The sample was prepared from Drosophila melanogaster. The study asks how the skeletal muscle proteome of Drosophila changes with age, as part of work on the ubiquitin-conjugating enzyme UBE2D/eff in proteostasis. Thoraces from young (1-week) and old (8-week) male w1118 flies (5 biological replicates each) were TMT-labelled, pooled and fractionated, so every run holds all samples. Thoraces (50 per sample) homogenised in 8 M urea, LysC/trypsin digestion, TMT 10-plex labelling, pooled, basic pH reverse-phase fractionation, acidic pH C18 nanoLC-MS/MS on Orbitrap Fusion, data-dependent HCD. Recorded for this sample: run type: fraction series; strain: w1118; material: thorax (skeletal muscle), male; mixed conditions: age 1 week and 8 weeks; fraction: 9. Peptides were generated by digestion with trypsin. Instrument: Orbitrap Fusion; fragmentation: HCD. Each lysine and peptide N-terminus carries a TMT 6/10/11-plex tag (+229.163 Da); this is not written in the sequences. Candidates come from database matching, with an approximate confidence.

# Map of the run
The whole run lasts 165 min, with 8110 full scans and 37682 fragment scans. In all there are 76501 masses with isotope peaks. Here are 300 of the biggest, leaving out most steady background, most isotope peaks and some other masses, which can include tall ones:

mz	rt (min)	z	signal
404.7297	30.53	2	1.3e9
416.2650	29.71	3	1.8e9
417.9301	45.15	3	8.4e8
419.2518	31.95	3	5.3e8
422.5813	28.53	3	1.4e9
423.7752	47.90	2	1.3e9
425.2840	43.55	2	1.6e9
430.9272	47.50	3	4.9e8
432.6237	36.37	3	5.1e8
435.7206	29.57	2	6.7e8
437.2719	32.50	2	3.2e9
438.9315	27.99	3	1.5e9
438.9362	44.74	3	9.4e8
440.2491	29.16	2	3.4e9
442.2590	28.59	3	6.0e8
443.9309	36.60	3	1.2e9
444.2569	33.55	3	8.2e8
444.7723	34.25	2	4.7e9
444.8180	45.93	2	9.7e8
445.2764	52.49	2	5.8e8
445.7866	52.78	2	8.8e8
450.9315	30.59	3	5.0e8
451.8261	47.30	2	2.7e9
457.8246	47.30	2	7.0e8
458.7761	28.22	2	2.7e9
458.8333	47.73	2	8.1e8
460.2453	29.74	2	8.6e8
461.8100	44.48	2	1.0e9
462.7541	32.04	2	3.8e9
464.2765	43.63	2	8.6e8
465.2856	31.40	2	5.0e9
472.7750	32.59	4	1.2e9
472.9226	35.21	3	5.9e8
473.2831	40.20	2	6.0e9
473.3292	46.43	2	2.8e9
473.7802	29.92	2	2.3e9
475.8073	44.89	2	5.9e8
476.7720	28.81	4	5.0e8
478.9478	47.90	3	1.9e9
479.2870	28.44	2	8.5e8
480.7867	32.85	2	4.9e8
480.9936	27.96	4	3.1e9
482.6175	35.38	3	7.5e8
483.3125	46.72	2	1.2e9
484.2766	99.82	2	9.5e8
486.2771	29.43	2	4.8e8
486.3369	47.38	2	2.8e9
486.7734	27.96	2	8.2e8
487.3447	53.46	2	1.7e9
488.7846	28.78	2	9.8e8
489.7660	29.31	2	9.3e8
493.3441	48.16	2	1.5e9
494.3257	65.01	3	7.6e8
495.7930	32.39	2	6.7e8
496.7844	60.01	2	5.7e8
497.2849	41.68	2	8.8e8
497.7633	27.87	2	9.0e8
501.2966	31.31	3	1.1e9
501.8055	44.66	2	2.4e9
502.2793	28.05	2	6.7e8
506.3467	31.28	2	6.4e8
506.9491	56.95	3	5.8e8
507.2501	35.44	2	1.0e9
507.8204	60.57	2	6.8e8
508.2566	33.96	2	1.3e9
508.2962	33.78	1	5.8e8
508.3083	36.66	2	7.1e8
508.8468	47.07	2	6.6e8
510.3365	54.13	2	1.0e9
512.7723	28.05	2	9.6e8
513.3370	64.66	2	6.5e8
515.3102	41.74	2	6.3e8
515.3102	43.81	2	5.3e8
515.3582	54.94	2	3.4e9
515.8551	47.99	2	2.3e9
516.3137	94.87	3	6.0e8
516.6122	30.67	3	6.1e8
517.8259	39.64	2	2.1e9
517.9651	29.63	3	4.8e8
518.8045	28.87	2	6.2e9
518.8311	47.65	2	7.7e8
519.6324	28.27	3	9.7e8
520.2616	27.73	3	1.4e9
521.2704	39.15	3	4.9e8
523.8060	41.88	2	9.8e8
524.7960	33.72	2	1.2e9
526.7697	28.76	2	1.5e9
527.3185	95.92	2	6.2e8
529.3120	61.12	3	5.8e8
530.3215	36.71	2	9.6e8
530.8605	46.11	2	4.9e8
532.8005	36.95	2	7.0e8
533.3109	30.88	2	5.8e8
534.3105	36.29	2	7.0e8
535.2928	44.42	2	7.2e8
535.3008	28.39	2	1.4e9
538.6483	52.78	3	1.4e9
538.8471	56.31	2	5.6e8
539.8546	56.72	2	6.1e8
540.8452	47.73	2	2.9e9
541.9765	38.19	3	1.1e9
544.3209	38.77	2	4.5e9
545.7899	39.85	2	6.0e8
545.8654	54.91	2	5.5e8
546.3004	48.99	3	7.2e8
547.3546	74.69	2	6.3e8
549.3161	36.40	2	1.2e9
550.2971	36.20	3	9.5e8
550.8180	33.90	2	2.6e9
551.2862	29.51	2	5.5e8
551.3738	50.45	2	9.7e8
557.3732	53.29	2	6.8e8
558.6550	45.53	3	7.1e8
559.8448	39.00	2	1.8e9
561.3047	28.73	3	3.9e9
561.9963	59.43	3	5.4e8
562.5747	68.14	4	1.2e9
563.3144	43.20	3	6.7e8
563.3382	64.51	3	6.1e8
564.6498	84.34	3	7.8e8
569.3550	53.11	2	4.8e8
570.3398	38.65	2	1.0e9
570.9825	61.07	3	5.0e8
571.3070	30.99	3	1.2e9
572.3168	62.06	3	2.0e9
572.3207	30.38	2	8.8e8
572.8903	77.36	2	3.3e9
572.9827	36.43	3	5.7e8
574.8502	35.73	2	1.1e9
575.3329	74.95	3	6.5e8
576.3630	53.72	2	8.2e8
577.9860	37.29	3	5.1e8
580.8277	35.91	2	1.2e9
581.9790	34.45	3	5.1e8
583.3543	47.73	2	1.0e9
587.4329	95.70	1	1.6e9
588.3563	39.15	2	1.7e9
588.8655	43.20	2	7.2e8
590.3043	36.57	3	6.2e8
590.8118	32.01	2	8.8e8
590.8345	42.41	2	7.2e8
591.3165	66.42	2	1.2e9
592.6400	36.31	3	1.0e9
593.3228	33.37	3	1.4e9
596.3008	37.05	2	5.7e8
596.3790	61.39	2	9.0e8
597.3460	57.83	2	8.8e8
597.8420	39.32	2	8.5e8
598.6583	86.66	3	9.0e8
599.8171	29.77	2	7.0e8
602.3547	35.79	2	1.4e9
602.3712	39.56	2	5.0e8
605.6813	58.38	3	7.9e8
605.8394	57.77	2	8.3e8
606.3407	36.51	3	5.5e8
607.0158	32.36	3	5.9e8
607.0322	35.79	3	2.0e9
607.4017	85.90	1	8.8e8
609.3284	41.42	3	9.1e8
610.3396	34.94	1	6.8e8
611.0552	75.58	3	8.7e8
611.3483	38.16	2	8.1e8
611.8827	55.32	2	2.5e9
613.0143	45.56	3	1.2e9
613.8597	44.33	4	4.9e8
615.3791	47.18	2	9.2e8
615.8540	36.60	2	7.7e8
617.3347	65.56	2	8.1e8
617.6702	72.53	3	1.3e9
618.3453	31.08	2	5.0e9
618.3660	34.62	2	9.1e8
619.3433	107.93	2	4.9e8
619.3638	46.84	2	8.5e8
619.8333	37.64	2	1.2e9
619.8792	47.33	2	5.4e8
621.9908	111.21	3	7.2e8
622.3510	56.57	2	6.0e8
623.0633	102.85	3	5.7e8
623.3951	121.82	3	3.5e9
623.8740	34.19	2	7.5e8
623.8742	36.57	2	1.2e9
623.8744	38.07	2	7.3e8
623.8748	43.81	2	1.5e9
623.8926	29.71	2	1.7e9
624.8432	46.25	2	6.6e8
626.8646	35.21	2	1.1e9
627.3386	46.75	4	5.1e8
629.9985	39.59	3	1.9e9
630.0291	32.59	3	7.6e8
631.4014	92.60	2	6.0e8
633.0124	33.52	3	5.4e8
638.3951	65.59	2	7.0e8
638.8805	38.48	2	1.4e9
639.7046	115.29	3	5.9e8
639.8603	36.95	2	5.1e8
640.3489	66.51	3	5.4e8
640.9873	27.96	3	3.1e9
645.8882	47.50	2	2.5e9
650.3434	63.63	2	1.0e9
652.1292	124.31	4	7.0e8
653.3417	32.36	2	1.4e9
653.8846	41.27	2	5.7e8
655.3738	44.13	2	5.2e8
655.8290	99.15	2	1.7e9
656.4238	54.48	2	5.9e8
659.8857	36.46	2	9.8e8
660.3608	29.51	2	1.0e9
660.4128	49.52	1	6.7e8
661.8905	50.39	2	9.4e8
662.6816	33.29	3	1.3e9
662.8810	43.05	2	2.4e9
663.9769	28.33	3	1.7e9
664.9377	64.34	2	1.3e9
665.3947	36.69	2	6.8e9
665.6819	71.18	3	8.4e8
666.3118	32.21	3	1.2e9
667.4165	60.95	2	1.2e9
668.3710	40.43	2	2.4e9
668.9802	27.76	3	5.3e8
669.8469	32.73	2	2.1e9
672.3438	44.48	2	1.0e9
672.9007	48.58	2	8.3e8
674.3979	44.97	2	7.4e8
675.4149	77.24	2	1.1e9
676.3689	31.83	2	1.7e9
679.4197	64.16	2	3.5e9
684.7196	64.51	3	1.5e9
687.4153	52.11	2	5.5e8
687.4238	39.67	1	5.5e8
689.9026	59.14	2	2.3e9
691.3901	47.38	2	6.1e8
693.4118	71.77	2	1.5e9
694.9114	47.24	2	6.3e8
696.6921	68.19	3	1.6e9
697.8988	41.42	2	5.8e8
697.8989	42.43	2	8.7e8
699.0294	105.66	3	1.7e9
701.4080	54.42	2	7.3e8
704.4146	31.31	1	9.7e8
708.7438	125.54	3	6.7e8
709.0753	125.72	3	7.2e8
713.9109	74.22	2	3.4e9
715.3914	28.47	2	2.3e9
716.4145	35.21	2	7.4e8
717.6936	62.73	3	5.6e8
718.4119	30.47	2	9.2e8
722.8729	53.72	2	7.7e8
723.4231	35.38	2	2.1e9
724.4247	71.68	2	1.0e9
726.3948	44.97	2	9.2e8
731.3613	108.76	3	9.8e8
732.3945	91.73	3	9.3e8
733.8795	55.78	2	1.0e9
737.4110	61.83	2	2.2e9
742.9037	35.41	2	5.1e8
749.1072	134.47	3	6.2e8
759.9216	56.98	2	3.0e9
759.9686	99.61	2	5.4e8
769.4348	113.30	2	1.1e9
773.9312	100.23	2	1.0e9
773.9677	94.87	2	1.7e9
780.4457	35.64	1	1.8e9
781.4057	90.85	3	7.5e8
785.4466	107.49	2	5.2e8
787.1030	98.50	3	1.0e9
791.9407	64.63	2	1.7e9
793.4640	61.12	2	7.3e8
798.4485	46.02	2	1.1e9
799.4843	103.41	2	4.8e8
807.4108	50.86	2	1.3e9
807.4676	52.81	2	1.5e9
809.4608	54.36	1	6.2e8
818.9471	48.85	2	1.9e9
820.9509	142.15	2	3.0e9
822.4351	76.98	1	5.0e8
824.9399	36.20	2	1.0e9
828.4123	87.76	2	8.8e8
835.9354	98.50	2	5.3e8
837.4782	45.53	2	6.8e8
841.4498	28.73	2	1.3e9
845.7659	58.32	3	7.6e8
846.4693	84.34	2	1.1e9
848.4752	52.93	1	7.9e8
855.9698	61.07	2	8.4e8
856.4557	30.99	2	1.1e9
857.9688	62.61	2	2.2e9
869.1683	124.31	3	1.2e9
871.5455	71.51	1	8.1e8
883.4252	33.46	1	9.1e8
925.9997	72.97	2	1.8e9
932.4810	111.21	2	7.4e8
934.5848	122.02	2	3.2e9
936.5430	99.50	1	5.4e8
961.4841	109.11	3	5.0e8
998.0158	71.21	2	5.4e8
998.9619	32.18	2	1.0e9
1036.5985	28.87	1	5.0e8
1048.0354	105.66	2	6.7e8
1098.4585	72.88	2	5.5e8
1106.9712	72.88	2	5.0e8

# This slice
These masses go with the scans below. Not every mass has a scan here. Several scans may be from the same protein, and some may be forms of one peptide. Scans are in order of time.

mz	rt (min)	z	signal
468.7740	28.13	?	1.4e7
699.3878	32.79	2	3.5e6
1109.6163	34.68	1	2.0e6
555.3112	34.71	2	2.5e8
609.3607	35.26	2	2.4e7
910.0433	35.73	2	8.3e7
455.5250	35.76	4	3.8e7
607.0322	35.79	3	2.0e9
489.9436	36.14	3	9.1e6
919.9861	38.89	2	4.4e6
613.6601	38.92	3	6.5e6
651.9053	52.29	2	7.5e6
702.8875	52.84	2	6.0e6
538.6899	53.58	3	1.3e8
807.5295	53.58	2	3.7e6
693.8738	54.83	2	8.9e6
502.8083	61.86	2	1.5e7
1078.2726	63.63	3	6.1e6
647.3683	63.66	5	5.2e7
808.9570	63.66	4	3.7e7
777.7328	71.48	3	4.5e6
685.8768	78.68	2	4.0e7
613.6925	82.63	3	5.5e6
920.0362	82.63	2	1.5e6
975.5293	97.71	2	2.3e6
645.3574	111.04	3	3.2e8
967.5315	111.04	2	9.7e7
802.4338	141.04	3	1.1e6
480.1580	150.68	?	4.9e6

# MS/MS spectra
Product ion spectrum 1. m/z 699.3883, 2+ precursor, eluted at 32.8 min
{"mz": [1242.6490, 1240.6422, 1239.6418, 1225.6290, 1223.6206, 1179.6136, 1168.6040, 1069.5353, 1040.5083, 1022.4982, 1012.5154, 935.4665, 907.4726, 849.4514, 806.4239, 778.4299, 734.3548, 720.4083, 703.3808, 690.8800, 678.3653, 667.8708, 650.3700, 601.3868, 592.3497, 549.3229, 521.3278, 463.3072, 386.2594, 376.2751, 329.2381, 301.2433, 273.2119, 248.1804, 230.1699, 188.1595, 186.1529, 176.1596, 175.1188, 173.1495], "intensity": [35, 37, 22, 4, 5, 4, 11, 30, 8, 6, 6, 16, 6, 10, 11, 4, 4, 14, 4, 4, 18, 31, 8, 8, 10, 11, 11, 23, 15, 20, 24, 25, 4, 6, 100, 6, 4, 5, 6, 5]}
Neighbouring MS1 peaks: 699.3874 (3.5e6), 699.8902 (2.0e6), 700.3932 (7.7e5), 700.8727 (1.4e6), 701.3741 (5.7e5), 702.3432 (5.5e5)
Labelled peaks: cleaved tag 230.1699, a1 301.2433, b1 329.2381, y1 376.2751, b2 386.2594, y2 463.3072, a3 521.3278, b3 549.3229, y3 592.3497, a4 650.3700, b4 678.3653, p-17(2+) 690.8800, y4-17 703.3808, y4 720.4083, a5 778.4299, b5 806.4239, y5 849.4514, a6 907.4726, b6 935.4665, y6 1012.5154, b7 1022.4982, y7 1069.5353
Rank 1: VGYEQESK
Posterior probability: 0.99
Other contenders: -
Source protein: Metabotropic glutamate receptor (mGluR, P91685)

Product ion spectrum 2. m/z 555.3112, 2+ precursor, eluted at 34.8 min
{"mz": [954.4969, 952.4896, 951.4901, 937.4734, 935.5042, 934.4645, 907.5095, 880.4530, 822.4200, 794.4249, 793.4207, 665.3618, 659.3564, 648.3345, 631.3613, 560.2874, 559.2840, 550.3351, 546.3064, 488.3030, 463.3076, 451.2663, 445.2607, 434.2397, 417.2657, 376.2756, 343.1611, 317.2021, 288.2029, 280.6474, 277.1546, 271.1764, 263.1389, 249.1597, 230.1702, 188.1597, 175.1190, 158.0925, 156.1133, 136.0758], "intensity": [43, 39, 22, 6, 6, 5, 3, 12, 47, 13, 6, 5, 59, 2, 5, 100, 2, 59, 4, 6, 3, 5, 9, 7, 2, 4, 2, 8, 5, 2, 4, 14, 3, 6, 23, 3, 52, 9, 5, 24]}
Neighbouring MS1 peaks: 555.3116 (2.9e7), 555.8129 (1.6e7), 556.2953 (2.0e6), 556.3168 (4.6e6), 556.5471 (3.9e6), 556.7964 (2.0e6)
Labelled peaks: imm(Y) 136.0758, y1-17 158.0925, y1 175.1190, cleaved tag 230.1702, int(YL-28) 249.1597, int(VY) 263.1389, y2-17 271.1764, int(YL) 277.1546, y2 288.2029, b1 317.2021, int(QDV) 343.1611, a2 417.2657, y3-17 434.2397, b2 445.2607, y3 451.2663, p-18(2+) 546.3064, y4 550.3351, b3 560.2874, a4 631.3613, y5-17 648.3345, b4 659.3564, y5 665.3618, y6 793.4207, a5 794.4249, b5 822.4200, a6 907.5095, b6 935.5042
Rank 1: SQDVYLR
Posterior probability: 0.99
Other contenders: -
Source protein: Large ribosomal subunit protein eL18 (RpL18, Q9VS34)

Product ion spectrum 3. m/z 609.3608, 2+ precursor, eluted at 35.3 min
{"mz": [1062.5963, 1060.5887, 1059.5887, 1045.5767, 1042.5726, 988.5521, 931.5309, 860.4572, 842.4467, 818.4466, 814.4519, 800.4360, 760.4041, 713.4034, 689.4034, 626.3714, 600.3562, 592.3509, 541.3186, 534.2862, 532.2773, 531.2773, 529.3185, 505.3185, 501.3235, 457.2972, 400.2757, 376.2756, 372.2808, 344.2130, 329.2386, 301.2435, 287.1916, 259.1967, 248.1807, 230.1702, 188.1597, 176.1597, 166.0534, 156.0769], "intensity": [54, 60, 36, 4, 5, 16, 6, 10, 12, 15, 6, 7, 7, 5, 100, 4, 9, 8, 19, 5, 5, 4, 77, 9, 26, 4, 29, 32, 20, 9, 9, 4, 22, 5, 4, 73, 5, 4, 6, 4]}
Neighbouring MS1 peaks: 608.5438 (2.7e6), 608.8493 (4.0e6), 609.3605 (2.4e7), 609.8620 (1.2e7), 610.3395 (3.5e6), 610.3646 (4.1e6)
Labelled peaks: cleaved tag 230.1702, a1 259.1967, b1 287.1916, a2 372.2808, y1 376.2756, b2 400.2757, a3 501.3235, y2 505.3185, b3 529.3185, y3 592.3509, p-18(2+) 600.3562, b4 626.3714, y4 689.4034, b5 713.4034, y5-18 800.4360, a6 814.4519, y5 818.4466, b6 842.4467, y6 931.5309
Rank 1: GLEPSEK
Posterior probability: 0.99
Other contenders: -
Source protein: Integrin alpha-PS1 (mew, Q24247)

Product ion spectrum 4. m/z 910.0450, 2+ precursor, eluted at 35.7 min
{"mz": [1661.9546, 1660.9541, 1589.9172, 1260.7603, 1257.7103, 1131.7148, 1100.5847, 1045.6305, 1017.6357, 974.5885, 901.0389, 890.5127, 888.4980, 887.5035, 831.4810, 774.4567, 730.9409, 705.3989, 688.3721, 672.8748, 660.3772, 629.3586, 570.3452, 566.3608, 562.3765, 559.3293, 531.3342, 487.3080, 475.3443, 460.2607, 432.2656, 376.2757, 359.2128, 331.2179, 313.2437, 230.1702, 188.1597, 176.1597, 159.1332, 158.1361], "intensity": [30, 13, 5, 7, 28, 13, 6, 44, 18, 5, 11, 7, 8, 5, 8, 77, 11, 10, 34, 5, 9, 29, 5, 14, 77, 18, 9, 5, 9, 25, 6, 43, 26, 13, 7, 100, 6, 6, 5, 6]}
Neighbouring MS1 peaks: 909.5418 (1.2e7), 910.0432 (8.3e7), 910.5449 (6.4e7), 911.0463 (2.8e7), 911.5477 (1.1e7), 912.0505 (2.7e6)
Labelled peaks: cleaved tag 230.1702, a1 331.2179, b1 359.2128, y1 376.2757, a2 432.2656, b2 460.2607, y2 475.3443, int(EK) 487.3080, a3 531.3342, b3 559.3293, y3 562.3765, y6(2+) 566.3608, int(KPD) 570.3452, b7(2+) 629.3586, y4-17 660.3772, b8(2+) 672.8748, b4 688.3721, y9(2+) 730.9409, y5 774.4567, p-18(2+) 901.0389, a5 1017.6357, b5 1045.6305, y6 1131.7148, b7 1257.7103, y7 1260.7603
Rank 1: ETVEKPDSVK
Posterior probability: 0.99
Other contenders: -
Source protein: GH07049p (Dmel\CG6409, Q9VTC3)

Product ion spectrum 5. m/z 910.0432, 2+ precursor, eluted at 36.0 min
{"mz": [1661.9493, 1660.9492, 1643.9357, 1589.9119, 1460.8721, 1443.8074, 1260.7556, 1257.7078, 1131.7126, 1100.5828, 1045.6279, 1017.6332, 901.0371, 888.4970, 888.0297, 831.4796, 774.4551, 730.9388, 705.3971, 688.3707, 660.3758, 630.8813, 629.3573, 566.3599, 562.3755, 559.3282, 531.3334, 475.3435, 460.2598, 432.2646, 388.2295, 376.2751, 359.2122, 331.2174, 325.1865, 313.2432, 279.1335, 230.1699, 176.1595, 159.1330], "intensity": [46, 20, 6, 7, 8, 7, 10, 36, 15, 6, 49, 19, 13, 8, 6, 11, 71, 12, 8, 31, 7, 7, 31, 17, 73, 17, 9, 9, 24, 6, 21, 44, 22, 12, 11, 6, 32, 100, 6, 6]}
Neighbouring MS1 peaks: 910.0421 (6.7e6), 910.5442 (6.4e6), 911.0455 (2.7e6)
Same precursor as scan 4 and at about the same time. The peaks in common include scan 4's y1, y2, y3, y5, y6, y6(2+), y7 and y9(2+).
Labelled peaks: cleaved tag 230.1699, a1 331.2174, b1 359.2122, y1 376.2751, a2 432.2646, b2 460.2598, y2 475.3435, a3 531.3334, b3 559.3282, y3 562.3755, y6(2+) 566.3599, b7(2+) 629.3573, y7(2+) 630.8813, y4-17 660.3758, b4 688.3707, y9(2+) 730.9388, y5 774.4551, p-18(2+) 901.0371, a5 1017.6332, b5 1045.6279, y6 1131.7126, b7 1257.7078, y7 1260.7556, b9 1443.8074, y9 1460.8721
Rank 1: ETVEKPDSVK
Posterior probability: 0.99
Other contenders: -
Source protein: GH07049p (Dmel\CG6409, Q9VTC3)

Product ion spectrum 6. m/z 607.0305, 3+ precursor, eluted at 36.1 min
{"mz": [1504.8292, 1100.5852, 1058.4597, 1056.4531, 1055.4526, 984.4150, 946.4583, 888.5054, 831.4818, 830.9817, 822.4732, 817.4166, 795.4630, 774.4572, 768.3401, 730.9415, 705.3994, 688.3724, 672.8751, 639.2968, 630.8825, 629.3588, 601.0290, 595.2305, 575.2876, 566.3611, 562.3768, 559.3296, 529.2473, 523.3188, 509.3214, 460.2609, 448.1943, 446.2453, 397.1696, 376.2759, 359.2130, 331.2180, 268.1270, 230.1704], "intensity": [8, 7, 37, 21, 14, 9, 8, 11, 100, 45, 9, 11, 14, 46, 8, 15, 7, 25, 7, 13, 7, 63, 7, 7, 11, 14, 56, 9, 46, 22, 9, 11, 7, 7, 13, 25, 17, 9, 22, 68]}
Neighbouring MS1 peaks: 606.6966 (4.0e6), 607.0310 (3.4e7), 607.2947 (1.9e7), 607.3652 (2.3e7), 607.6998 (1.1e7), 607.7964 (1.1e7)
The same neutral mass as scan 5, at another charge and at about the same time. Recurring here: that scan's b4, b7(2+), y1, y3, y5, y6(2+), y7(2+) and y9(2+).
Labelled peaks: cleaved tag 230.1704, a1 331.2180, b1 359.2130, y1 376.2759, b2 460.2609, b5(2+) 523.3188, b3 559.3296, y3 562.3768, y6(2+) 566.3611, p-18(3+) 601.0290, b7(2+) 629.3588, y7(2+) 630.8825, b8(2+) 672.8751, b4 688.3724, y9(2+) 730.9415, y5 774.4572
Rank 1: ETVEKPDSVK
Posterior probability: 0.99
Other contenders: -
Source protein: GH07049p (Dmel\CG6409, Q9VTC3)

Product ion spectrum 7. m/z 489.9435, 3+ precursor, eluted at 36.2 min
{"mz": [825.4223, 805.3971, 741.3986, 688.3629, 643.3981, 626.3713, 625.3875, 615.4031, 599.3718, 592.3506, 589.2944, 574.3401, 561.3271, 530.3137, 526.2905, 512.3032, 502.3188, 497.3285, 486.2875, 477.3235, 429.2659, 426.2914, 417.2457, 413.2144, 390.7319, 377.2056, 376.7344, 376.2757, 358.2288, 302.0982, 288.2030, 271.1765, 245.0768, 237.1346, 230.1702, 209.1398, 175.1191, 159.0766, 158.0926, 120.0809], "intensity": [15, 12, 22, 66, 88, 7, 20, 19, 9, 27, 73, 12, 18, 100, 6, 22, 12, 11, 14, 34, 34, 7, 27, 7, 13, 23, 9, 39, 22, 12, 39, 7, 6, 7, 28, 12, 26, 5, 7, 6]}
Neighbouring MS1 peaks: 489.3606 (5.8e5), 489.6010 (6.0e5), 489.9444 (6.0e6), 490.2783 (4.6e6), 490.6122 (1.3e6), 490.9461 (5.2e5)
Labelled peaks: y1-17 158.0926, y1 175.1191, int(HV-28) 209.1398, cleaved tag 230.1702, int(HV) 237.1346, int(DE) 245.0768, y2-17 271.1765, y2 288.2030, int(GDE) 302.0982, b1 358.2288, b5(2+) 390.7319, y7(2+) 413.2144, y3 417.2457, b2 429.2659, a3 502.3188, b3-18 512.3032, b8(2+) 526.2905, b3 530.3137, y5 589.2944, a4 615.4031, b4-18 625.3875, b4-17 626.3713, b4 643.3981, y6 688.3629, y7 825.4223
Rank 1: QATLHVGDEIR
Posterior probability: 0.99
Other contenders: -
Source protein: Peripheral plasma membrane protein CASK (CASK, Q24210)

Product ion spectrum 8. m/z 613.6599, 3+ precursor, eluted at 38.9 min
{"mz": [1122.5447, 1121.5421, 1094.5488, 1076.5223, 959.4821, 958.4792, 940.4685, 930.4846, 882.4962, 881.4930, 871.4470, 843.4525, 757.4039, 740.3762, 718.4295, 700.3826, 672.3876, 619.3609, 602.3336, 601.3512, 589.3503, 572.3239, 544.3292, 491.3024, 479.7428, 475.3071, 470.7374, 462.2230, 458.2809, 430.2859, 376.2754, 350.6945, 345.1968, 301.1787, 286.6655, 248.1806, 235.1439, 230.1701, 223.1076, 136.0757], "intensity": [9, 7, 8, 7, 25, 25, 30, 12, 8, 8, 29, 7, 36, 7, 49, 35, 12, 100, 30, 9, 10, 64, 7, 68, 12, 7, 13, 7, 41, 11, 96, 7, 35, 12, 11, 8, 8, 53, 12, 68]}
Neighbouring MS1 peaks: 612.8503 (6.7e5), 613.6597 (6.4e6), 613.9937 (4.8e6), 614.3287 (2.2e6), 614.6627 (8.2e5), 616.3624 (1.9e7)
Labelled peaks: imm(Y) 136.0757, cleaved tag 230.1701, y3-18(2+) 301.1787, b1 345.1968, y1 376.2754, a2 430.2859, b2 458.2809, y2 491.3024, a3 544.3292, b3 572.3239, y3-18 601.3512, y3-17 602.3336, y3 619.3609, a4 672.3876, b4 700.3826, y4 718.4295, b5-17 740.3762, b5 757.4039, a6 843.4525, b6 871.4470, y5 881.4930, y5 isotope 882.4962, a7 930.4846, b7-18 940.4685, b7 958.4792, b7 isotope 959.4821, b8 1121.5421, b8 isotope 1122.5447
Rank 1: DLNQGNSYVQDK
Posterior probability: 0.99
Other contenders: -
Source protein: Alpha-amylase B (Amy-d, P81641) (or a close relative)

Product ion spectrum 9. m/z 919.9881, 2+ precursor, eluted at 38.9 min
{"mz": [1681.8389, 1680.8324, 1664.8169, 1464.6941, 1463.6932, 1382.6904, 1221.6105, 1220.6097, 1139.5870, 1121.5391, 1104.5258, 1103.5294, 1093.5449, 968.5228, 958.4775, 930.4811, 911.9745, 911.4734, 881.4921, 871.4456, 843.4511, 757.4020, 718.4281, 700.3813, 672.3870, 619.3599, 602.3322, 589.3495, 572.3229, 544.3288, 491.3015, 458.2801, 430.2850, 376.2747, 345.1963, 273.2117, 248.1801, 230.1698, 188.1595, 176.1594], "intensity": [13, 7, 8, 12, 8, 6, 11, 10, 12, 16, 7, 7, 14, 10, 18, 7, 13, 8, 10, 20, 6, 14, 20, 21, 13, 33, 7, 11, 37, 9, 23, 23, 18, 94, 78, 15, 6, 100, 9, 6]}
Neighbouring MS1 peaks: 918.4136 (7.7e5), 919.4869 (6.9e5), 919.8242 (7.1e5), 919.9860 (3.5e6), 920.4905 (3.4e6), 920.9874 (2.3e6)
The same neutral mass as scan 8, in a different charge state and at about the same time. Shared peaks include that scan's b6, b7, b8, y1, y2, y3, y4 and y5.
Labelled peaks: cleaved tag 230.1698, b1 345.1963, y1 376.2747, a2 430.2850, b2 458.2801, y2 491.3015, a3 544.3288, b3 572.3229, y3-17 602.3322, y3 619.3599, a4 672.3870, b4 700.3813, y4 718.4281, b5 757.4020, a6 843.4511, b6 871.4456, y5 881.4921, p-17(2+) 911.4734, p-17(2+) isotope 911.9745, a7 930.4811, b7 958.4775, y6 968.5228, a8 1093.5449, b8-18 1103.5294, b8-18 isotope 1104.5258, b8 1121.5391, y8 1139.5870, b9 1220.6097, b9 isotope 1221.6105, b11 1463.6932, b11 isotope 1464.6941
Rank 1: DLNQGNSYVQDK
Posterior probability: 0.99
Other contenders: -
Source protein: Alpha-amylase B (Amy-d, P81641) (or a close relative)

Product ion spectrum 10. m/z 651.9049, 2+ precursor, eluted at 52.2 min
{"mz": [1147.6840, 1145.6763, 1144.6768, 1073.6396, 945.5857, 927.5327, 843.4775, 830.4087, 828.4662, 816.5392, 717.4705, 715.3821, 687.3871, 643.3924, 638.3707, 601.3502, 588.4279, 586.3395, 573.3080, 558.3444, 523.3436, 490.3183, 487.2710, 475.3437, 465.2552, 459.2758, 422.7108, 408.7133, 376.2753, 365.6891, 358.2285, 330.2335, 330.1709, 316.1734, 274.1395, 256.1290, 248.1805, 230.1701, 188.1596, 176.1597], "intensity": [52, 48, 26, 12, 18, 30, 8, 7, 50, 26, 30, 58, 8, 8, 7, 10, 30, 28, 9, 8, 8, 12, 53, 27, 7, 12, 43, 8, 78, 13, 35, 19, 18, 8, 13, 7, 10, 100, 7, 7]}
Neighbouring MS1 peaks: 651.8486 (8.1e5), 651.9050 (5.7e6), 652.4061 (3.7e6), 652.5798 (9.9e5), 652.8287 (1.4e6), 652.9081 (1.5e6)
Labelled peaks: cleaved tag 230.1701, a1 330.2335, b1 358.2285, y1 376.2753, a2 459.2758, y2 475.3437, b2 487.2710, a3 558.3444, b3 586.3395, y3 588.4279, p-17(2+) 643.3924, a4 687.3871, b4 715.3821, y4 717.4705, y5 816.5392, b5 828.4662, b6 927.5327, y6 945.5857
Rank 1: QEVELVK
Posterior probability: 0.99
Other contenders: -
Source protein: Dihydroxyacetone phosphate acyltransferase (Gnpat, A0A0B4KHK0)

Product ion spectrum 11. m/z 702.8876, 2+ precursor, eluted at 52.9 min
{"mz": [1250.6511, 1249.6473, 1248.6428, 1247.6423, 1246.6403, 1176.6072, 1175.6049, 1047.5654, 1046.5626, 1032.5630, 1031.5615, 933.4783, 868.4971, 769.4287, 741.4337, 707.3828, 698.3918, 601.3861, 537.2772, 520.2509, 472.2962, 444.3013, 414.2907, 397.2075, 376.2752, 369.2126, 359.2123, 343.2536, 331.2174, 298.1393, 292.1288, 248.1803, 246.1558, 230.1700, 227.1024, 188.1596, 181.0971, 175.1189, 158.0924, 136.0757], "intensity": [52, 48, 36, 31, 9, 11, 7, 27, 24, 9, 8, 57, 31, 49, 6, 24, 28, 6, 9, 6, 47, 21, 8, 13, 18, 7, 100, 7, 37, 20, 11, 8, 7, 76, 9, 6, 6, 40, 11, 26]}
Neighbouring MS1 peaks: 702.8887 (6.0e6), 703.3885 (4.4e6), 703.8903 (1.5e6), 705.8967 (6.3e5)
Labelled peaks: imm(Y) 136.0757, y1-17 158.0924, y1 175.1189, int(PE) 227.1024, cleaved tag 230.1700, y2 246.1558, int(YQ) 292.1288, int(PEA) 298.1393, a1 331.2174, b1 359.2123, int(PEAV) 397.2075, a2 444.3013, b2 472.2962, y4-17 520.2509, y4 537.2772, b4 698.3918, y6 707.3828, a5 741.4337, b5 769.4287, b6 868.4971, y8 933.4783, b7 1031.5615, b7 isotope 1032.5630, y9 1046.5626, y9 isotope 1047.5654
Rank 1: ELPEAVYQAR
Posterior probability: 0.99
Other contenders: -
Source protein: Peptide deformylase (CG6482, Q9VGY2)

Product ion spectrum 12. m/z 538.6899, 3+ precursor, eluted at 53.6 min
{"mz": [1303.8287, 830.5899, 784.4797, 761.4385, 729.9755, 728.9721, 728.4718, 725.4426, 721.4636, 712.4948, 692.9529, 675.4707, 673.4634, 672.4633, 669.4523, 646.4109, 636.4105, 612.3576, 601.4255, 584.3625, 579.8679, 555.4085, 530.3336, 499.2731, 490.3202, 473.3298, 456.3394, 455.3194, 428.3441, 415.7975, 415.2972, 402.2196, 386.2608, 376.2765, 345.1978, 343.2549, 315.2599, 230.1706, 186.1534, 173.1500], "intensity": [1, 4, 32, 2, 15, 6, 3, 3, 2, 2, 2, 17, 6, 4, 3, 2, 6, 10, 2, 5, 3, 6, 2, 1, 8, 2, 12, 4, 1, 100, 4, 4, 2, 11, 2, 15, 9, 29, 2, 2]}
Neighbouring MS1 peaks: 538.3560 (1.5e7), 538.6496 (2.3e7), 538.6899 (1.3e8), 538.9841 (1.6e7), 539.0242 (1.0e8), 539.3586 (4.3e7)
Labelled peaks: cleaved tag 230.1706, a1 315.2599, b1 343.2549, y1 376.2765, y3(2+) 415.7975, a2 428.3441, int(PK) 455.3194, b2 456.3394, y5(2+) 530.3336, b3 555.4085, y6(2+) 579.8679, y7(2+) 636.4105, b4 669.4523, b5 784.4797, y3 830.5899
Rank 1: ILVNDPKK
Posterior probability: 0.98
Other contenders: -
Source protein: Cyclope, isoform A (cype, Q9VMS1)
Likely also present: DGPILQDGVNK, charge 3, m/z 538.65; its peaks: b2 402.2196, y2 490.3202, b3 499.2731, b4 612.3576, y4 646.4109, b5 725.4426, y5 761.4385

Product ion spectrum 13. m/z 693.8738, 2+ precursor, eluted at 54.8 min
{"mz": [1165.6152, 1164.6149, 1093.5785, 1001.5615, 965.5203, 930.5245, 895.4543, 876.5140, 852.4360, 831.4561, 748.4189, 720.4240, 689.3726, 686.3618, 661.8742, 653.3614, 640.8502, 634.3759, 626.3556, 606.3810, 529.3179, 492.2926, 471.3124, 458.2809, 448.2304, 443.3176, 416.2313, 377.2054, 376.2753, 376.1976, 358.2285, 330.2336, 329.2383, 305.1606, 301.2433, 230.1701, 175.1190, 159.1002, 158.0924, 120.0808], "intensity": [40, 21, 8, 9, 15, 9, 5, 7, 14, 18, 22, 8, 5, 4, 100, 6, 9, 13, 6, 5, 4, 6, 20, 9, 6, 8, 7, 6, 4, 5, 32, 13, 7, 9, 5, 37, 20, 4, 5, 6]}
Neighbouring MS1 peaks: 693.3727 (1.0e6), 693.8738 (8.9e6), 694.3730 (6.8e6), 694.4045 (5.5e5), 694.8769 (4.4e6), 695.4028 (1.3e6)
Labelled peaks: imm(F) 120.0808, y1-17 158.0924, y1 175.1190, cleaved tag 230.1701, y2-17 305.1606, a1 330.2336, b1 358.2285, y3-17 376.1976, a2 443.3176, b2 471.3124, y4 492.2926, a3 606.3810, b3 634.3759, p-64(2+) 661.8742, y6-64 689.3726, a4 720.4240, b4 748.4189, b5-64 831.4561, y7-64 852.4360, b5 895.4543, b6-64 930.5245, y8-64 965.5203, b7-64 1001.5615
Rank 1: QIYNM(ox)VAFR
Posterior probability: 0.99
Other contenders: -
Source protein: Alpha-amylase B (Amy-d, P81641) (or a close relative)

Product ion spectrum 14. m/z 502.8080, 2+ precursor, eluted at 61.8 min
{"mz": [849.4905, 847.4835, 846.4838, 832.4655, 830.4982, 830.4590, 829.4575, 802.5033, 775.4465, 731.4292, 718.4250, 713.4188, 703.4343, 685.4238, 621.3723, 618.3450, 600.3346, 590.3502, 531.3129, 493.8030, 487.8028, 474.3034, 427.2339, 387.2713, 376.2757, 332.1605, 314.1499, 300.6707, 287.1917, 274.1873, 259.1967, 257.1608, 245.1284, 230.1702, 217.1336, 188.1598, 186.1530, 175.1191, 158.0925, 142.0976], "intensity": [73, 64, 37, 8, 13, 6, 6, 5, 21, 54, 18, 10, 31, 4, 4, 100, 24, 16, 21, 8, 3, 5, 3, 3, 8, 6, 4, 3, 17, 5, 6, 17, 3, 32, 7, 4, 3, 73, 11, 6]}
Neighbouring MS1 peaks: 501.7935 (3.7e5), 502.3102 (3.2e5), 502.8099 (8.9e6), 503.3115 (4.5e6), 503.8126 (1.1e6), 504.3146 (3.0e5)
Labelled peaks: y1-17 158.0925, y1 175.1191, int(PF-28) 217.1336, cleaved tag 230.1702, int(PF) 245.1284, y2-17 257.1608, a1 259.1967, y2 274.1873, b1 287.1917, int(PFS-18) 314.1499, int(PFS) 332.1605, y3 387.2713, y4 474.3034, p-18(2+) 493.8030, b3 531.3129, a4 590.3502, b4-18 600.3346, b4 618.3450, y5 621.3723, a5 703.4343, b5-18 713.4188, y6 718.4250, b5 731.4292, a6 802.5033, b6 830.4982
Rank 1: GPFSIVR
Posterior probability: 0.99
Other contenders: -
Source protein: Peripheral plasma membrane protein CASK (CASK, Q24210)

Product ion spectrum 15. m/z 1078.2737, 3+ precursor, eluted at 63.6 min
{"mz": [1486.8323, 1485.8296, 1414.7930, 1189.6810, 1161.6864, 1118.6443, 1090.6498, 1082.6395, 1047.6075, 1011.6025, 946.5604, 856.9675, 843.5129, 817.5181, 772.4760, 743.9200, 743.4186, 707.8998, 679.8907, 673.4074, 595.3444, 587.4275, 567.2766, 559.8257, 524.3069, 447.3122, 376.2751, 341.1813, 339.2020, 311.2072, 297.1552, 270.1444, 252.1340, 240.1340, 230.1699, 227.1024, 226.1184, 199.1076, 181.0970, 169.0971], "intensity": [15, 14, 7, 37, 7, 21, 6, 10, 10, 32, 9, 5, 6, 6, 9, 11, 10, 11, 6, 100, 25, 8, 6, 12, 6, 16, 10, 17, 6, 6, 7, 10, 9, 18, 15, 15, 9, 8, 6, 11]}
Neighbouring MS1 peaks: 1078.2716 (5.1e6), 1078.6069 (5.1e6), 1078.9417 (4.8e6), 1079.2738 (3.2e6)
Labelled peaks: int(AP) 169.0971, int(PT-18) 181.0970, int(PT) 199.1076, int(PAG) 226.1184, int(PE) 227.1024, cleaved tag 230.1699, int(AAP) 240.1340, int(PTA-18) 252.1340, int(PTA) 270.1444, int(APAG) 297.1552, int(AVAP) 339.2020, int(TAAP) 341.1813, y1 376.2751, y2 447.3122, b5(2+) 524.3069, b6(2+) 559.8257, int(PEPTAA) 567.2766, b1 587.4275, b7(2+) 595.3444, y4 673.4074, b10(2+) 707.8998, b11(2+) 743.4186, b11(2+) isotope 743.9200, y5 772.4760, b3 817.5181, y6 843.5129, b4 946.5604, y8 1011.6025, b5 1047.6075, y9 1082.6395, a6 1090.6498, b6 1118.6443, a7 1161.6864, b7 1189.6810, b10 1414.7930, b11 1485.8296, b11 isotope 1486.8323
Rank 1: KTEETAAPAGAPEPTAAVAPAAVPEAK
Posterior probability: 0.99
Other contenders: -
Source protein: Protein bangles and beads (bnb, P29746)

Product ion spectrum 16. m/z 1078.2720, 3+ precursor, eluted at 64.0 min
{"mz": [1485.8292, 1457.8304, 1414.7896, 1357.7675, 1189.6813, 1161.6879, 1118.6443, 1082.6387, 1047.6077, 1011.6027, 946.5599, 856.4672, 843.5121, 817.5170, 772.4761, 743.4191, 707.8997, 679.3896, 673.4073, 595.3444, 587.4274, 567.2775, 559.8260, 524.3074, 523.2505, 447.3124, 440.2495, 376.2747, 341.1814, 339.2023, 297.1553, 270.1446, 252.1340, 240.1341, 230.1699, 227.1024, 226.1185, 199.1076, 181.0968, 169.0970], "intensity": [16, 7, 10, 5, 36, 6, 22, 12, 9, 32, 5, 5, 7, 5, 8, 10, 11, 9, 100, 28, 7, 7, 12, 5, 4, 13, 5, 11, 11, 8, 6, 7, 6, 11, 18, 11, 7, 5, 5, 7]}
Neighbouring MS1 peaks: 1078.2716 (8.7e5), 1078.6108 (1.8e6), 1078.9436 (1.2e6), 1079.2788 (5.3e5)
Same precursor as scan 15 and at about the same time. Recurring here: scan 15's b11(2+), y1, y2, y4, y5, y6, y8 and y9.
Labelled peaks: int(AP) 169.0970, int(PT-18) 181.0968, int(PT) 199.1076, int(PAG) 226.1185, int(PE) 227.1024, cleaved tag 230.1699, int(AAP) 240.1341, int(PTA-18) 252.1340, int(PTA) 270.1446, int(APAG) 297.1553, int(AVAP) 339.2023, int(TAAP) 341.1814, y1 376.2747, int(PTAAV) 440.2495, y2 447.3124, int(PAGAPE) 523.2505, b5(2+) 524.3074, b6(2+) 559.8260, int(PEPTAA) 567.2775, b1 587.4274, b7(2+) 595.3444, y4 673.4073, b9(2+) 679.3896, b10(2+) 707.8997, b11(2+) 743.4191, y5 772.4761, b3 817.5170, y6 843.5121, b13(2+) 856.4672, b4 946.5599, y8 1011.6027, b5 1047.6077, y9 1082.6387, b6 1118.6443, a7 1161.6879, b7 1189.6813, b9 1357.7675, b10 1414.7896, a11 1457.8304, b11 1485.8292
Rank 1: KTEETAAPAGAPEPTAAVAPAAVPEAK
Posterior probability: 0.99
Other contenders: -
Source protein: Protein bangles and beads (bnb, P29746)

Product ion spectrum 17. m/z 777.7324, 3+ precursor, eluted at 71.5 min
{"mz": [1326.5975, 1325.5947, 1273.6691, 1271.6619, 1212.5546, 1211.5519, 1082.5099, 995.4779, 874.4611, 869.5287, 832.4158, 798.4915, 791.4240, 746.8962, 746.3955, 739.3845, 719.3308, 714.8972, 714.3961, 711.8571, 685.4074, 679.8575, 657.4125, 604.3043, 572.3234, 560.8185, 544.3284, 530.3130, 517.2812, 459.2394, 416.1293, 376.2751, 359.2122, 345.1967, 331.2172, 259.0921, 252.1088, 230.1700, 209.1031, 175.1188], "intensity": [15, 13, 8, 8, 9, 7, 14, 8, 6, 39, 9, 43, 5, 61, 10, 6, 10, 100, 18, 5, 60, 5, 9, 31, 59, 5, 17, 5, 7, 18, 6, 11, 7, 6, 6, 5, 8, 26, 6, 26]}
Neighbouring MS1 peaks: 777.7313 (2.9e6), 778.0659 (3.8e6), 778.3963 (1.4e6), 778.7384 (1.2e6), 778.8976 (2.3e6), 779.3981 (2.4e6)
Labelled peaks: y1 175.1188, int(AH) 209.1031, cleaved tag 230.1700, int(HN) 252.1088, b1 345.1967, b2 459.2394, a3 544.3284, b8(2+) 560.8185, b3 572.3234, y5 604.3043, a4 657.4125, b4 685.4074, y6 719.3308, b5 798.4915, y7 832.4158, b6 869.5287, y8 995.4779, y9 1082.5099, y10 1211.5519, y10 isotope 1212.5546, y11 1325.5947, y11 isotope 1326.5975
Rank 1: DNLILAHNESYIDNLSDR
Posterior probability: 0.99
Other contenders: -
Source protein: Molybdopterin synthase sulfur carrier subunit (Mocs2A, P0C919)

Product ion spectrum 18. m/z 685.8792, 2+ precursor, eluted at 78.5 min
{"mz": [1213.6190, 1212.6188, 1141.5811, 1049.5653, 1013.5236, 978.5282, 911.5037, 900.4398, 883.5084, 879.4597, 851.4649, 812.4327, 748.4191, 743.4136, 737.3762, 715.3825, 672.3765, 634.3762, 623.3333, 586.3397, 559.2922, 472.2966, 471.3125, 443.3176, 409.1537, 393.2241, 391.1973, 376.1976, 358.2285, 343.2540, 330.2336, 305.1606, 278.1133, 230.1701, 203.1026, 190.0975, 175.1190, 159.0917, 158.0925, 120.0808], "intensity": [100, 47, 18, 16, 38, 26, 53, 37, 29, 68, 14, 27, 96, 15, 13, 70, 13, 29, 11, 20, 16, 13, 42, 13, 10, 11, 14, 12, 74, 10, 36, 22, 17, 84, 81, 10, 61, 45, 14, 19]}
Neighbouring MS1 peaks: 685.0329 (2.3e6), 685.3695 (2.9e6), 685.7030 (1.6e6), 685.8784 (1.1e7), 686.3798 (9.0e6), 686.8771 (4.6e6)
Compared with scan 13, this peptide measures about 15.99 Da lighter. Recurring here: scan 13's b1, b2, b3, b4 and y1. Moved by the same mass: scan 13's b5 to 879.4597.
Labelled peaks: imm(F) 120.0808, y1-17 158.0925, y1 175.1190, cleaved tag 230.1701, int(YN) 278.1133, y2-17 305.1606, a1 330.2336, b1 358.2285, y3-17 376.1976, int(IYN) 391.1973, y3 393.2241, int(YNM) 409.1537, a2 443.3176, b2 471.3125, y5 623.3333, b3 634.3762, y6 737.3762, b4 748.4191, a5 851.4649, b5 879.4597, y7 900.4398, b6 978.5282, y8 1013.5236, b7 1049.5653
Rank 1: QIYNMVAFR
Posterior probability: 0.99
Other contenders: -
Source protein: Alpha-amylase B (Amy-d, P81641) (or a close relative)

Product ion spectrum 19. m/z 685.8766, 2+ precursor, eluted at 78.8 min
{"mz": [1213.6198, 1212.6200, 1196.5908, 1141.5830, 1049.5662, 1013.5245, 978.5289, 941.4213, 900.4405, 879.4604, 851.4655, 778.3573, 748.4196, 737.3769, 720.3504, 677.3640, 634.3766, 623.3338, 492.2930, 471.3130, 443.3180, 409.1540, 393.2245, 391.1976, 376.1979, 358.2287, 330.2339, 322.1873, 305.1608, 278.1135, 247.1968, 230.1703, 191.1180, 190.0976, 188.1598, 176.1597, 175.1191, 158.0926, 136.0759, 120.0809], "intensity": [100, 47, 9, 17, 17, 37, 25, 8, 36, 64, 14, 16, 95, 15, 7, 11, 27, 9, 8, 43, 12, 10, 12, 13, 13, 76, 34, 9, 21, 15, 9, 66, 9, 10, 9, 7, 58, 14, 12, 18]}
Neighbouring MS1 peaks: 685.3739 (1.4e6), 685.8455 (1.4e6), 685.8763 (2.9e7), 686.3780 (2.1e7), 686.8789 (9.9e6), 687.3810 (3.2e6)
Same precursor as scan 18 and at about the same time. Shared peaks include scan 18's b6, b7, y1, y3, y5, y6, y7 and y8.
Labelled peaks: imm(F) 120.0809, imm(Y) 136.0759, y1-17 158.0926, y1 175.1191, cleaved tag 230.1703, int(YN) 278.1135, y2-17 305.1608, y2 322.1873, a1 330.2339, b1 358.2287, y3-17 376.1979, int(IYN) 391.1976, y3 393.2245, int(YNM) 409.1540, a2 443.3180, b2 471.3130, y4 492.2930, y5 623.3338, b3 634.3766, p-17(2+) 677.3640, y6-17 720.3504, y6 737.3769, b4 748.4196, a5 851.4655, b5 879.4604, y7 900.4405, b6 978.5289, y8 1013.5245, b7 1049.5662
Rank 1: QIYNMVAFR
Posterior probability: 0.99
Other contenders: -
Source protein: Alpha-amylase B (Amy-d, P81641) (or a close relative)

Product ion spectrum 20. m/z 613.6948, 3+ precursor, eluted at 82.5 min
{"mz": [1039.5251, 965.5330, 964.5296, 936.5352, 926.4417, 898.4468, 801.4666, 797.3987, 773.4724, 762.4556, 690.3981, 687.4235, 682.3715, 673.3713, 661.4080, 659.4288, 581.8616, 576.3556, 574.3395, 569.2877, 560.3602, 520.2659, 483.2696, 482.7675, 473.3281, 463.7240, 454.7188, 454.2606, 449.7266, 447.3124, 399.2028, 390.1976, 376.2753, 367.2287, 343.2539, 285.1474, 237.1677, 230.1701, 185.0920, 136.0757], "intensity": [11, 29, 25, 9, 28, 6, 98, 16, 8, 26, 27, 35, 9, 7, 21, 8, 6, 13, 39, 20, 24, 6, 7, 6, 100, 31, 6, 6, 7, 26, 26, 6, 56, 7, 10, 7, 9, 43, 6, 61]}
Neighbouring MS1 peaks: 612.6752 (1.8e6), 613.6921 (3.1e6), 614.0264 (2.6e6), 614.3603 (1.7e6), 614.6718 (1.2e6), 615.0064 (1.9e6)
Labelled peaks: imm(Y) 136.0757, int(SP) 185.0920, cleaved tag 230.1701, y2(2+) 237.1677, b1 343.2539, y1 376.2753, y2 473.3281, y3 560.3602, b4 574.3395, a5 659.4288, y4 661.4080, b5 687.4235, y5 762.4556, a6 773.4724, b6 801.4666, a7 936.5352, b7 964.5296, b7 isotope 965.5330
Rank 1: ISSGLNYLTTSPK
Posterior probability: 0.99
Other contenders: -
Source protein: Acidic leucine-rich nuclear phosphoprotein 32 family member A (Anp32a, Q9V895)

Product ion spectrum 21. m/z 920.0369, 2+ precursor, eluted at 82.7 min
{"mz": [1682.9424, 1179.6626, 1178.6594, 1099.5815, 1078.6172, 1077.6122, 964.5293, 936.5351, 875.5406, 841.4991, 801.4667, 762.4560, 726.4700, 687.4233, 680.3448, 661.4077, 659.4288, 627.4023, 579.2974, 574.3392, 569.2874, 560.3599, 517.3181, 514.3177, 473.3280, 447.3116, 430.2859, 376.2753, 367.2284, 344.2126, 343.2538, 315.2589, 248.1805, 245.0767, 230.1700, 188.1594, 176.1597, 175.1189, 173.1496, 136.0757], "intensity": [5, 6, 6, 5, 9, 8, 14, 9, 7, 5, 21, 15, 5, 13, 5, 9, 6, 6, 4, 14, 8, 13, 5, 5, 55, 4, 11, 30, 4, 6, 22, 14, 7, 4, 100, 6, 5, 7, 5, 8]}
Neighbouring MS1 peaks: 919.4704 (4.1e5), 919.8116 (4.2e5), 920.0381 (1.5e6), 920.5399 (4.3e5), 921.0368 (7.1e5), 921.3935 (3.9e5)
The same neutral mass as scan 20, in a different charge state and at about the same time. Recurring here: scan 20's b5, b6, b7, y1, y2, y3, y4 and y5.
Labelled peaks: imm(Y) 136.0757, cleaved tag 230.1700, a1 315.2589, b1 343.2538, y1 376.2753, b2 430.2859, y2 473.3280, b3 517.3181, y3 560.3599, b4 574.3392, a5 659.4288, y4 661.4077, b5 687.4233, y5 762.4560, b6 801.4667, y6 875.5406, a7 936.5351, b7 964.5293, b8 1077.6122, b8 isotope 1078.6172, b9 1178.6594, b9 isotope 1179.6626
Rank 1: ISSGLNYLTTSPK
Posterior probability: 0.99
Other contenders: -
Source protein: Acidic leucine-rich nuclear phosphoprotein 32 family member A (Anp32a, Q9V895)

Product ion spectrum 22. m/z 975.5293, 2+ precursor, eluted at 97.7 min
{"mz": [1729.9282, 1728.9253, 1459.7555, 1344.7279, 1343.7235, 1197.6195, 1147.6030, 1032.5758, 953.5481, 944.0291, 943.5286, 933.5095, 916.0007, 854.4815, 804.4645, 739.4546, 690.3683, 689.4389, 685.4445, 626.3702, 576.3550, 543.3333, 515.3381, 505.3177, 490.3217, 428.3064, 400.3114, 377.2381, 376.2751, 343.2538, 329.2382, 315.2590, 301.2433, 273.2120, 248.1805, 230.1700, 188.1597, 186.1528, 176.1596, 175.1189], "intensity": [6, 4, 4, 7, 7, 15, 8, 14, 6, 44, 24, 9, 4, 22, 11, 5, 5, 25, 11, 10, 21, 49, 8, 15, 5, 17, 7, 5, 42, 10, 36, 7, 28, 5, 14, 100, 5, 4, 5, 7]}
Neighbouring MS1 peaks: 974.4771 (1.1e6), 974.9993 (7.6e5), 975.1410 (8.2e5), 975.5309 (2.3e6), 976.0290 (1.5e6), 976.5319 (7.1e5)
Labelled peaks: cleaved tag 230.1700, a1 301.2433, b1 329.2382, y1 376.2751, a2 400.3114, b2 428.3064, y2 505.3177, a3 515.3381, b3 543.3333, y3 576.3550, b4-64 626.3702, y4 689.4389, b4 690.3683, b5-64 739.4546, y5 804.4645, b6-64 854.4815, y6 933.5095, p-64(2+) 943.5286, p-64(2+) isotope 944.0291, b7-64 953.5481, y7 1032.5758, y8 1147.6030, b9-64 1197.6195, y10-64 1343.7235, y10-64 isotope 1344.7279
Rank 1: VVDM(ox)IDVEDIAEK
Posterior probability: 0.99
Other contenders: -
Source protein: CDGSH iron-sulfur domain protein (Cisd, Q9VAM6)

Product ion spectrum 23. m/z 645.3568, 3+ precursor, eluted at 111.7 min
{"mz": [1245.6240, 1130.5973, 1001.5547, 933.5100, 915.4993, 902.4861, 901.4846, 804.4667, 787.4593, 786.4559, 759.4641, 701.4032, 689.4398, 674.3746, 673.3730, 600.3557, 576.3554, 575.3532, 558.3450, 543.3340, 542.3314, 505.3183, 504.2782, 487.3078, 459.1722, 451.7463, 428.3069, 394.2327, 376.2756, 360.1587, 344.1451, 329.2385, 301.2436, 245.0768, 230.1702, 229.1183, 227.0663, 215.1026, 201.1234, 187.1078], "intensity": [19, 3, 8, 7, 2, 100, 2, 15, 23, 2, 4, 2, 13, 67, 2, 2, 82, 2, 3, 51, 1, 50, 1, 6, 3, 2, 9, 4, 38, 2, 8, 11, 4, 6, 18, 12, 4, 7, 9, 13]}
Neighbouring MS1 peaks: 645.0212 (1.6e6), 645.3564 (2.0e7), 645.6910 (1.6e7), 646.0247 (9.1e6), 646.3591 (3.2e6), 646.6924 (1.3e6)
Compared with scan 22, the neutral mass is about 16.00 Da lighter. The peaks in common include that scan's b2, b3, y1, y2, y3, y4, y5 and y6. Shifted by that mass: that scan's b4 to 674.3746.
Labelled peaks: int(VD-28) 187.1078, int(ID-28) 201.1234, int(VD) 215.1026, int(ED-18) 227.0663, int(ID) 229.1183, cleaved tag 230.1702, int(ED) 245.0768, a1 301.2436, b1 329.2385, int(DVE) 344.1451, int(DMI) 360.1587, y1 376.2756, b2 428.3069, int(DVED) 459.1722, y2-18 487.3078, y2 505.3183, b3 543.3340, y3-18 558.3450, y3 576.3554, b4 674.3746, y4 689.4398, a5 759.4641, y5-18 786.4559, b5 787.4593, y5 804.4667, b6 902.4861, y6-18 915.4993, y6 933.5100, b7 1001.5547, b8 1130.5973, b9 1245.6240
Rank 1: VVDMIDVEDIAEK
Posterior probability: 0.99
Other contenders: -
Source protein: CDGSH iron-sulfur domain protein (Cisd, Q9VAM6)

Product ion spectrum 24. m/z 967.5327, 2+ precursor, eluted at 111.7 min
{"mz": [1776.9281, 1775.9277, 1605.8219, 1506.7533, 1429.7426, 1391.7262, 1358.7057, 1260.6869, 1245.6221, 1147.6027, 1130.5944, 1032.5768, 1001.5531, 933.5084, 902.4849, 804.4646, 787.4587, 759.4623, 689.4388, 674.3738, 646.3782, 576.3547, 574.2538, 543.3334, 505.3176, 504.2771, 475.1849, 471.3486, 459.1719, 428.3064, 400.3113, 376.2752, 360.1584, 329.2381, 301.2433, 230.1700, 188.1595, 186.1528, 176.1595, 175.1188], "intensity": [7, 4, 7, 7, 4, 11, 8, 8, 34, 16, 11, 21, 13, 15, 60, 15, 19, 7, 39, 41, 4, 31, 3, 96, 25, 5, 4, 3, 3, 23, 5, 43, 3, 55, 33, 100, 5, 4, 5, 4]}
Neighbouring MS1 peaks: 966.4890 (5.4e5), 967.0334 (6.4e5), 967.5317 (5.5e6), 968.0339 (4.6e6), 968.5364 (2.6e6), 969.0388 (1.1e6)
The same neutral mass as scan 23, in a different charge state and at about the same time. The peaks in common include that scan's b8, b9, y1, y2, y3, y4, y5 and y6.
Labelled peaks: cleaved tag 230.1700, a1 301.2433, b1 329.2381, int(DMI) 360.1584, y1 376.2752, a2 400.3113, b2 428.3064, int(DVED) 459.1719, int(DMID) 475.1849, y2 505.3176, b3 543.3334, y3 576.3547, a4 646.3782, b4 674.3738, y4 689.4388, a5 759.4623, b5 787.4587, y5 804.4646, b6 902.4849, y6 933.5084, b7 1001.5531, y7 1032.5768, b8 1130.5944, y8 1147.6027, b9 1245.6221, y9 1260.6869, b10 1358.7057, y10 1391.7262, b11 1429.7426, y11 1506.7533, y12 1605.8219
Rank 1: VVDMIDVEDIAEK
Posterior probability: 0.99
Other contenders: -
Source protein: CDGSH iron-sulfur domain protein (Cisd, Q9VAM6)

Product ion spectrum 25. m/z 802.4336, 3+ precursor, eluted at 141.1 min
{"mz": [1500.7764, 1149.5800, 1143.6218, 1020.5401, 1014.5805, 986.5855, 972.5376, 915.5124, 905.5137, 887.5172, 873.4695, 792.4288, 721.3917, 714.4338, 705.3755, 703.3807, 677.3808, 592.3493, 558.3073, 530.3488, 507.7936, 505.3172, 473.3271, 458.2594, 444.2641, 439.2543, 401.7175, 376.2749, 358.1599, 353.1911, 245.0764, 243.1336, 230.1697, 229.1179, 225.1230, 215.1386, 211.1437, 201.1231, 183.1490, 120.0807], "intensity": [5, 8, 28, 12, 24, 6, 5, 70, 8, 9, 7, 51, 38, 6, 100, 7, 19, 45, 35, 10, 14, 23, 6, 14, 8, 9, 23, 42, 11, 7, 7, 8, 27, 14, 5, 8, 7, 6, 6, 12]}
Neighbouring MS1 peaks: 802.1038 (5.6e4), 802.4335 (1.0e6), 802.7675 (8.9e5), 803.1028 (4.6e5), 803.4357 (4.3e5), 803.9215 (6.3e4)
Labelled peaks: imm(F) 120.0807, int(PL-28) 183.1490, int(VE-28) 201.1231, int(PL) 211.1437, int(EL-28) 215.1386, int(EL-18) 225.1230, int(VE) 229.1179, cleaved tag 230.1697, int(EL) 243.1336, int(ED) 245.0764, int(LED) 358.1599, y1 376.2749, int(PLVE) 439.2543, b2 444.2641, y2 505.3172, b3 558.3073, y3 592.3493, a4 677.3808, y4-18 703.3807, b4 705.3755, y4 721.3917, y5 792.4288, a6 887.5172, y6 905.5137, b6 915.5124, a7 986.5855, b7 1014.5805, y7 1020.5401, b8 1143.6218, y8 1149.5800, b11 1500.7764
Rank 1: DVNFPLVELEDIAESEK
Posterior probability: 0.99
Other contenders: -
Source protein: Uncharacterized protein, isoform A (CG18499, Q9VKQ0)

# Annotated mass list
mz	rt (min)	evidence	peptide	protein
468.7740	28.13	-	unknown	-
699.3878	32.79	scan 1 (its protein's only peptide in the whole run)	VGYEQESK	mGluR (rests on one peptide)
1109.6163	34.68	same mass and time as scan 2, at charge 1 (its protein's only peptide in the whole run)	SQDVYLR	RpL18 (rests on one peptide)
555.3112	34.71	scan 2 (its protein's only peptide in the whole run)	SQDVYLR	RpL18 (rests on one peptide)
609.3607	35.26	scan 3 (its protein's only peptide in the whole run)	GLEPSEK	mew (rests on one peptide)
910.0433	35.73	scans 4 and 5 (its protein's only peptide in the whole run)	ETVEKPDSVK	GH07049p (Q9VTC3) (rests on one peptide)
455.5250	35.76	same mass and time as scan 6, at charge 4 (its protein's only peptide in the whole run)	ETVEKPDSVK	GH07049p (Q9VTC3) (rests on one peptide)
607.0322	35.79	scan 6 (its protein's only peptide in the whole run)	ETVEKPDSVK	GH07049p (Q9VTC3) (rests on one peptide)
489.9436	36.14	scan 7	QATLHVGDEIR	CASK
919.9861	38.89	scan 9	DLNQGNSYVQDK	Amy-d (or a close relative)
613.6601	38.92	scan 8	DLNQGNSYVQDK	Amy-d (or a close relative)
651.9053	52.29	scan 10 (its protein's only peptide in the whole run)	QEVELVK	Gnpat (rests on one peptide)
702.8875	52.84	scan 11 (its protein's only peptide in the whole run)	ELPEAVYQAR	Peptide deformylase (Q9VGY2) (rests on one peptide)
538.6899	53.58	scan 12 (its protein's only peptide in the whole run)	ILVNDPKK	cype (rests on one peptide)
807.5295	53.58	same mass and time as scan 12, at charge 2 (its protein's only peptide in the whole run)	ILVNDPKK	cype (rests on one peptide)
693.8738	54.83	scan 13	QIYNM(ox)VAFR	Amy-d (or a close relative)
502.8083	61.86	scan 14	GPFSIVR	CASK
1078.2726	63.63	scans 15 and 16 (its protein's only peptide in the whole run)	KTEETAAPAGAPEPTAAVAPAAVPEAK	bnb (rests on one peptide)
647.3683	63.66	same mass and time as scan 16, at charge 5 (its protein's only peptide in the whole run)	KTEETAAPAGAPEPTAAVAPAAVPEAK	bnb (rests on one peptide)
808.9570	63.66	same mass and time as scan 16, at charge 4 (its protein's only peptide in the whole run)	KTEETAAPAGAPEPTAAVAPAAVPEAK	bnb (rests on one peptide)
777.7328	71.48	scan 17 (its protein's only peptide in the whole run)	DNLILAHNESYIDNLSDR	Mocs2A (rests on one peptide)
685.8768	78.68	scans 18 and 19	QIYNMVAFR	Amy-d (or a close relative)
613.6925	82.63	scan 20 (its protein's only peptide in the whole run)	ISSGLNYLTTSPK	Anp32a (rests on one peptide)
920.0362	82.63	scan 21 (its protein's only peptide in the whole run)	ISSGLNYLTTSPK	Anp32a (rests on one peptide)
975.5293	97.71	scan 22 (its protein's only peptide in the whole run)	VVDM(ox)IDVEDIAEK	Cisd (rests on one peptide)
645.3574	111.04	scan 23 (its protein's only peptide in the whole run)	VVDMIDVEDIAEK	Cisd (rests on one peptide)
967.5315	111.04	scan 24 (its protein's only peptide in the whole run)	VVDMIDVEDIAEK	Cisd (rests on one peptide)
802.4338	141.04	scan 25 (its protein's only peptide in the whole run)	DVNFPLVELEDIAESEK	Uncharacterized protein, isoform A (Q9VKQ0) (rests on one peptide)
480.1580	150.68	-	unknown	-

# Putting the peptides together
- Scans 7 and 14: 2 peptides of Peripheral plasma membrane protein CASK (CASK, Q24210). These scans cover residues 21-27 and 532-542 of its 898 residues.
- Scans 8, 9, 13, 18 and 19: 2 peptides of Alpha-amylase B (Amy-d, P81641). These scans cover residues 174-185 and 388-396 of its 494 residues. Each could also come from a close relative.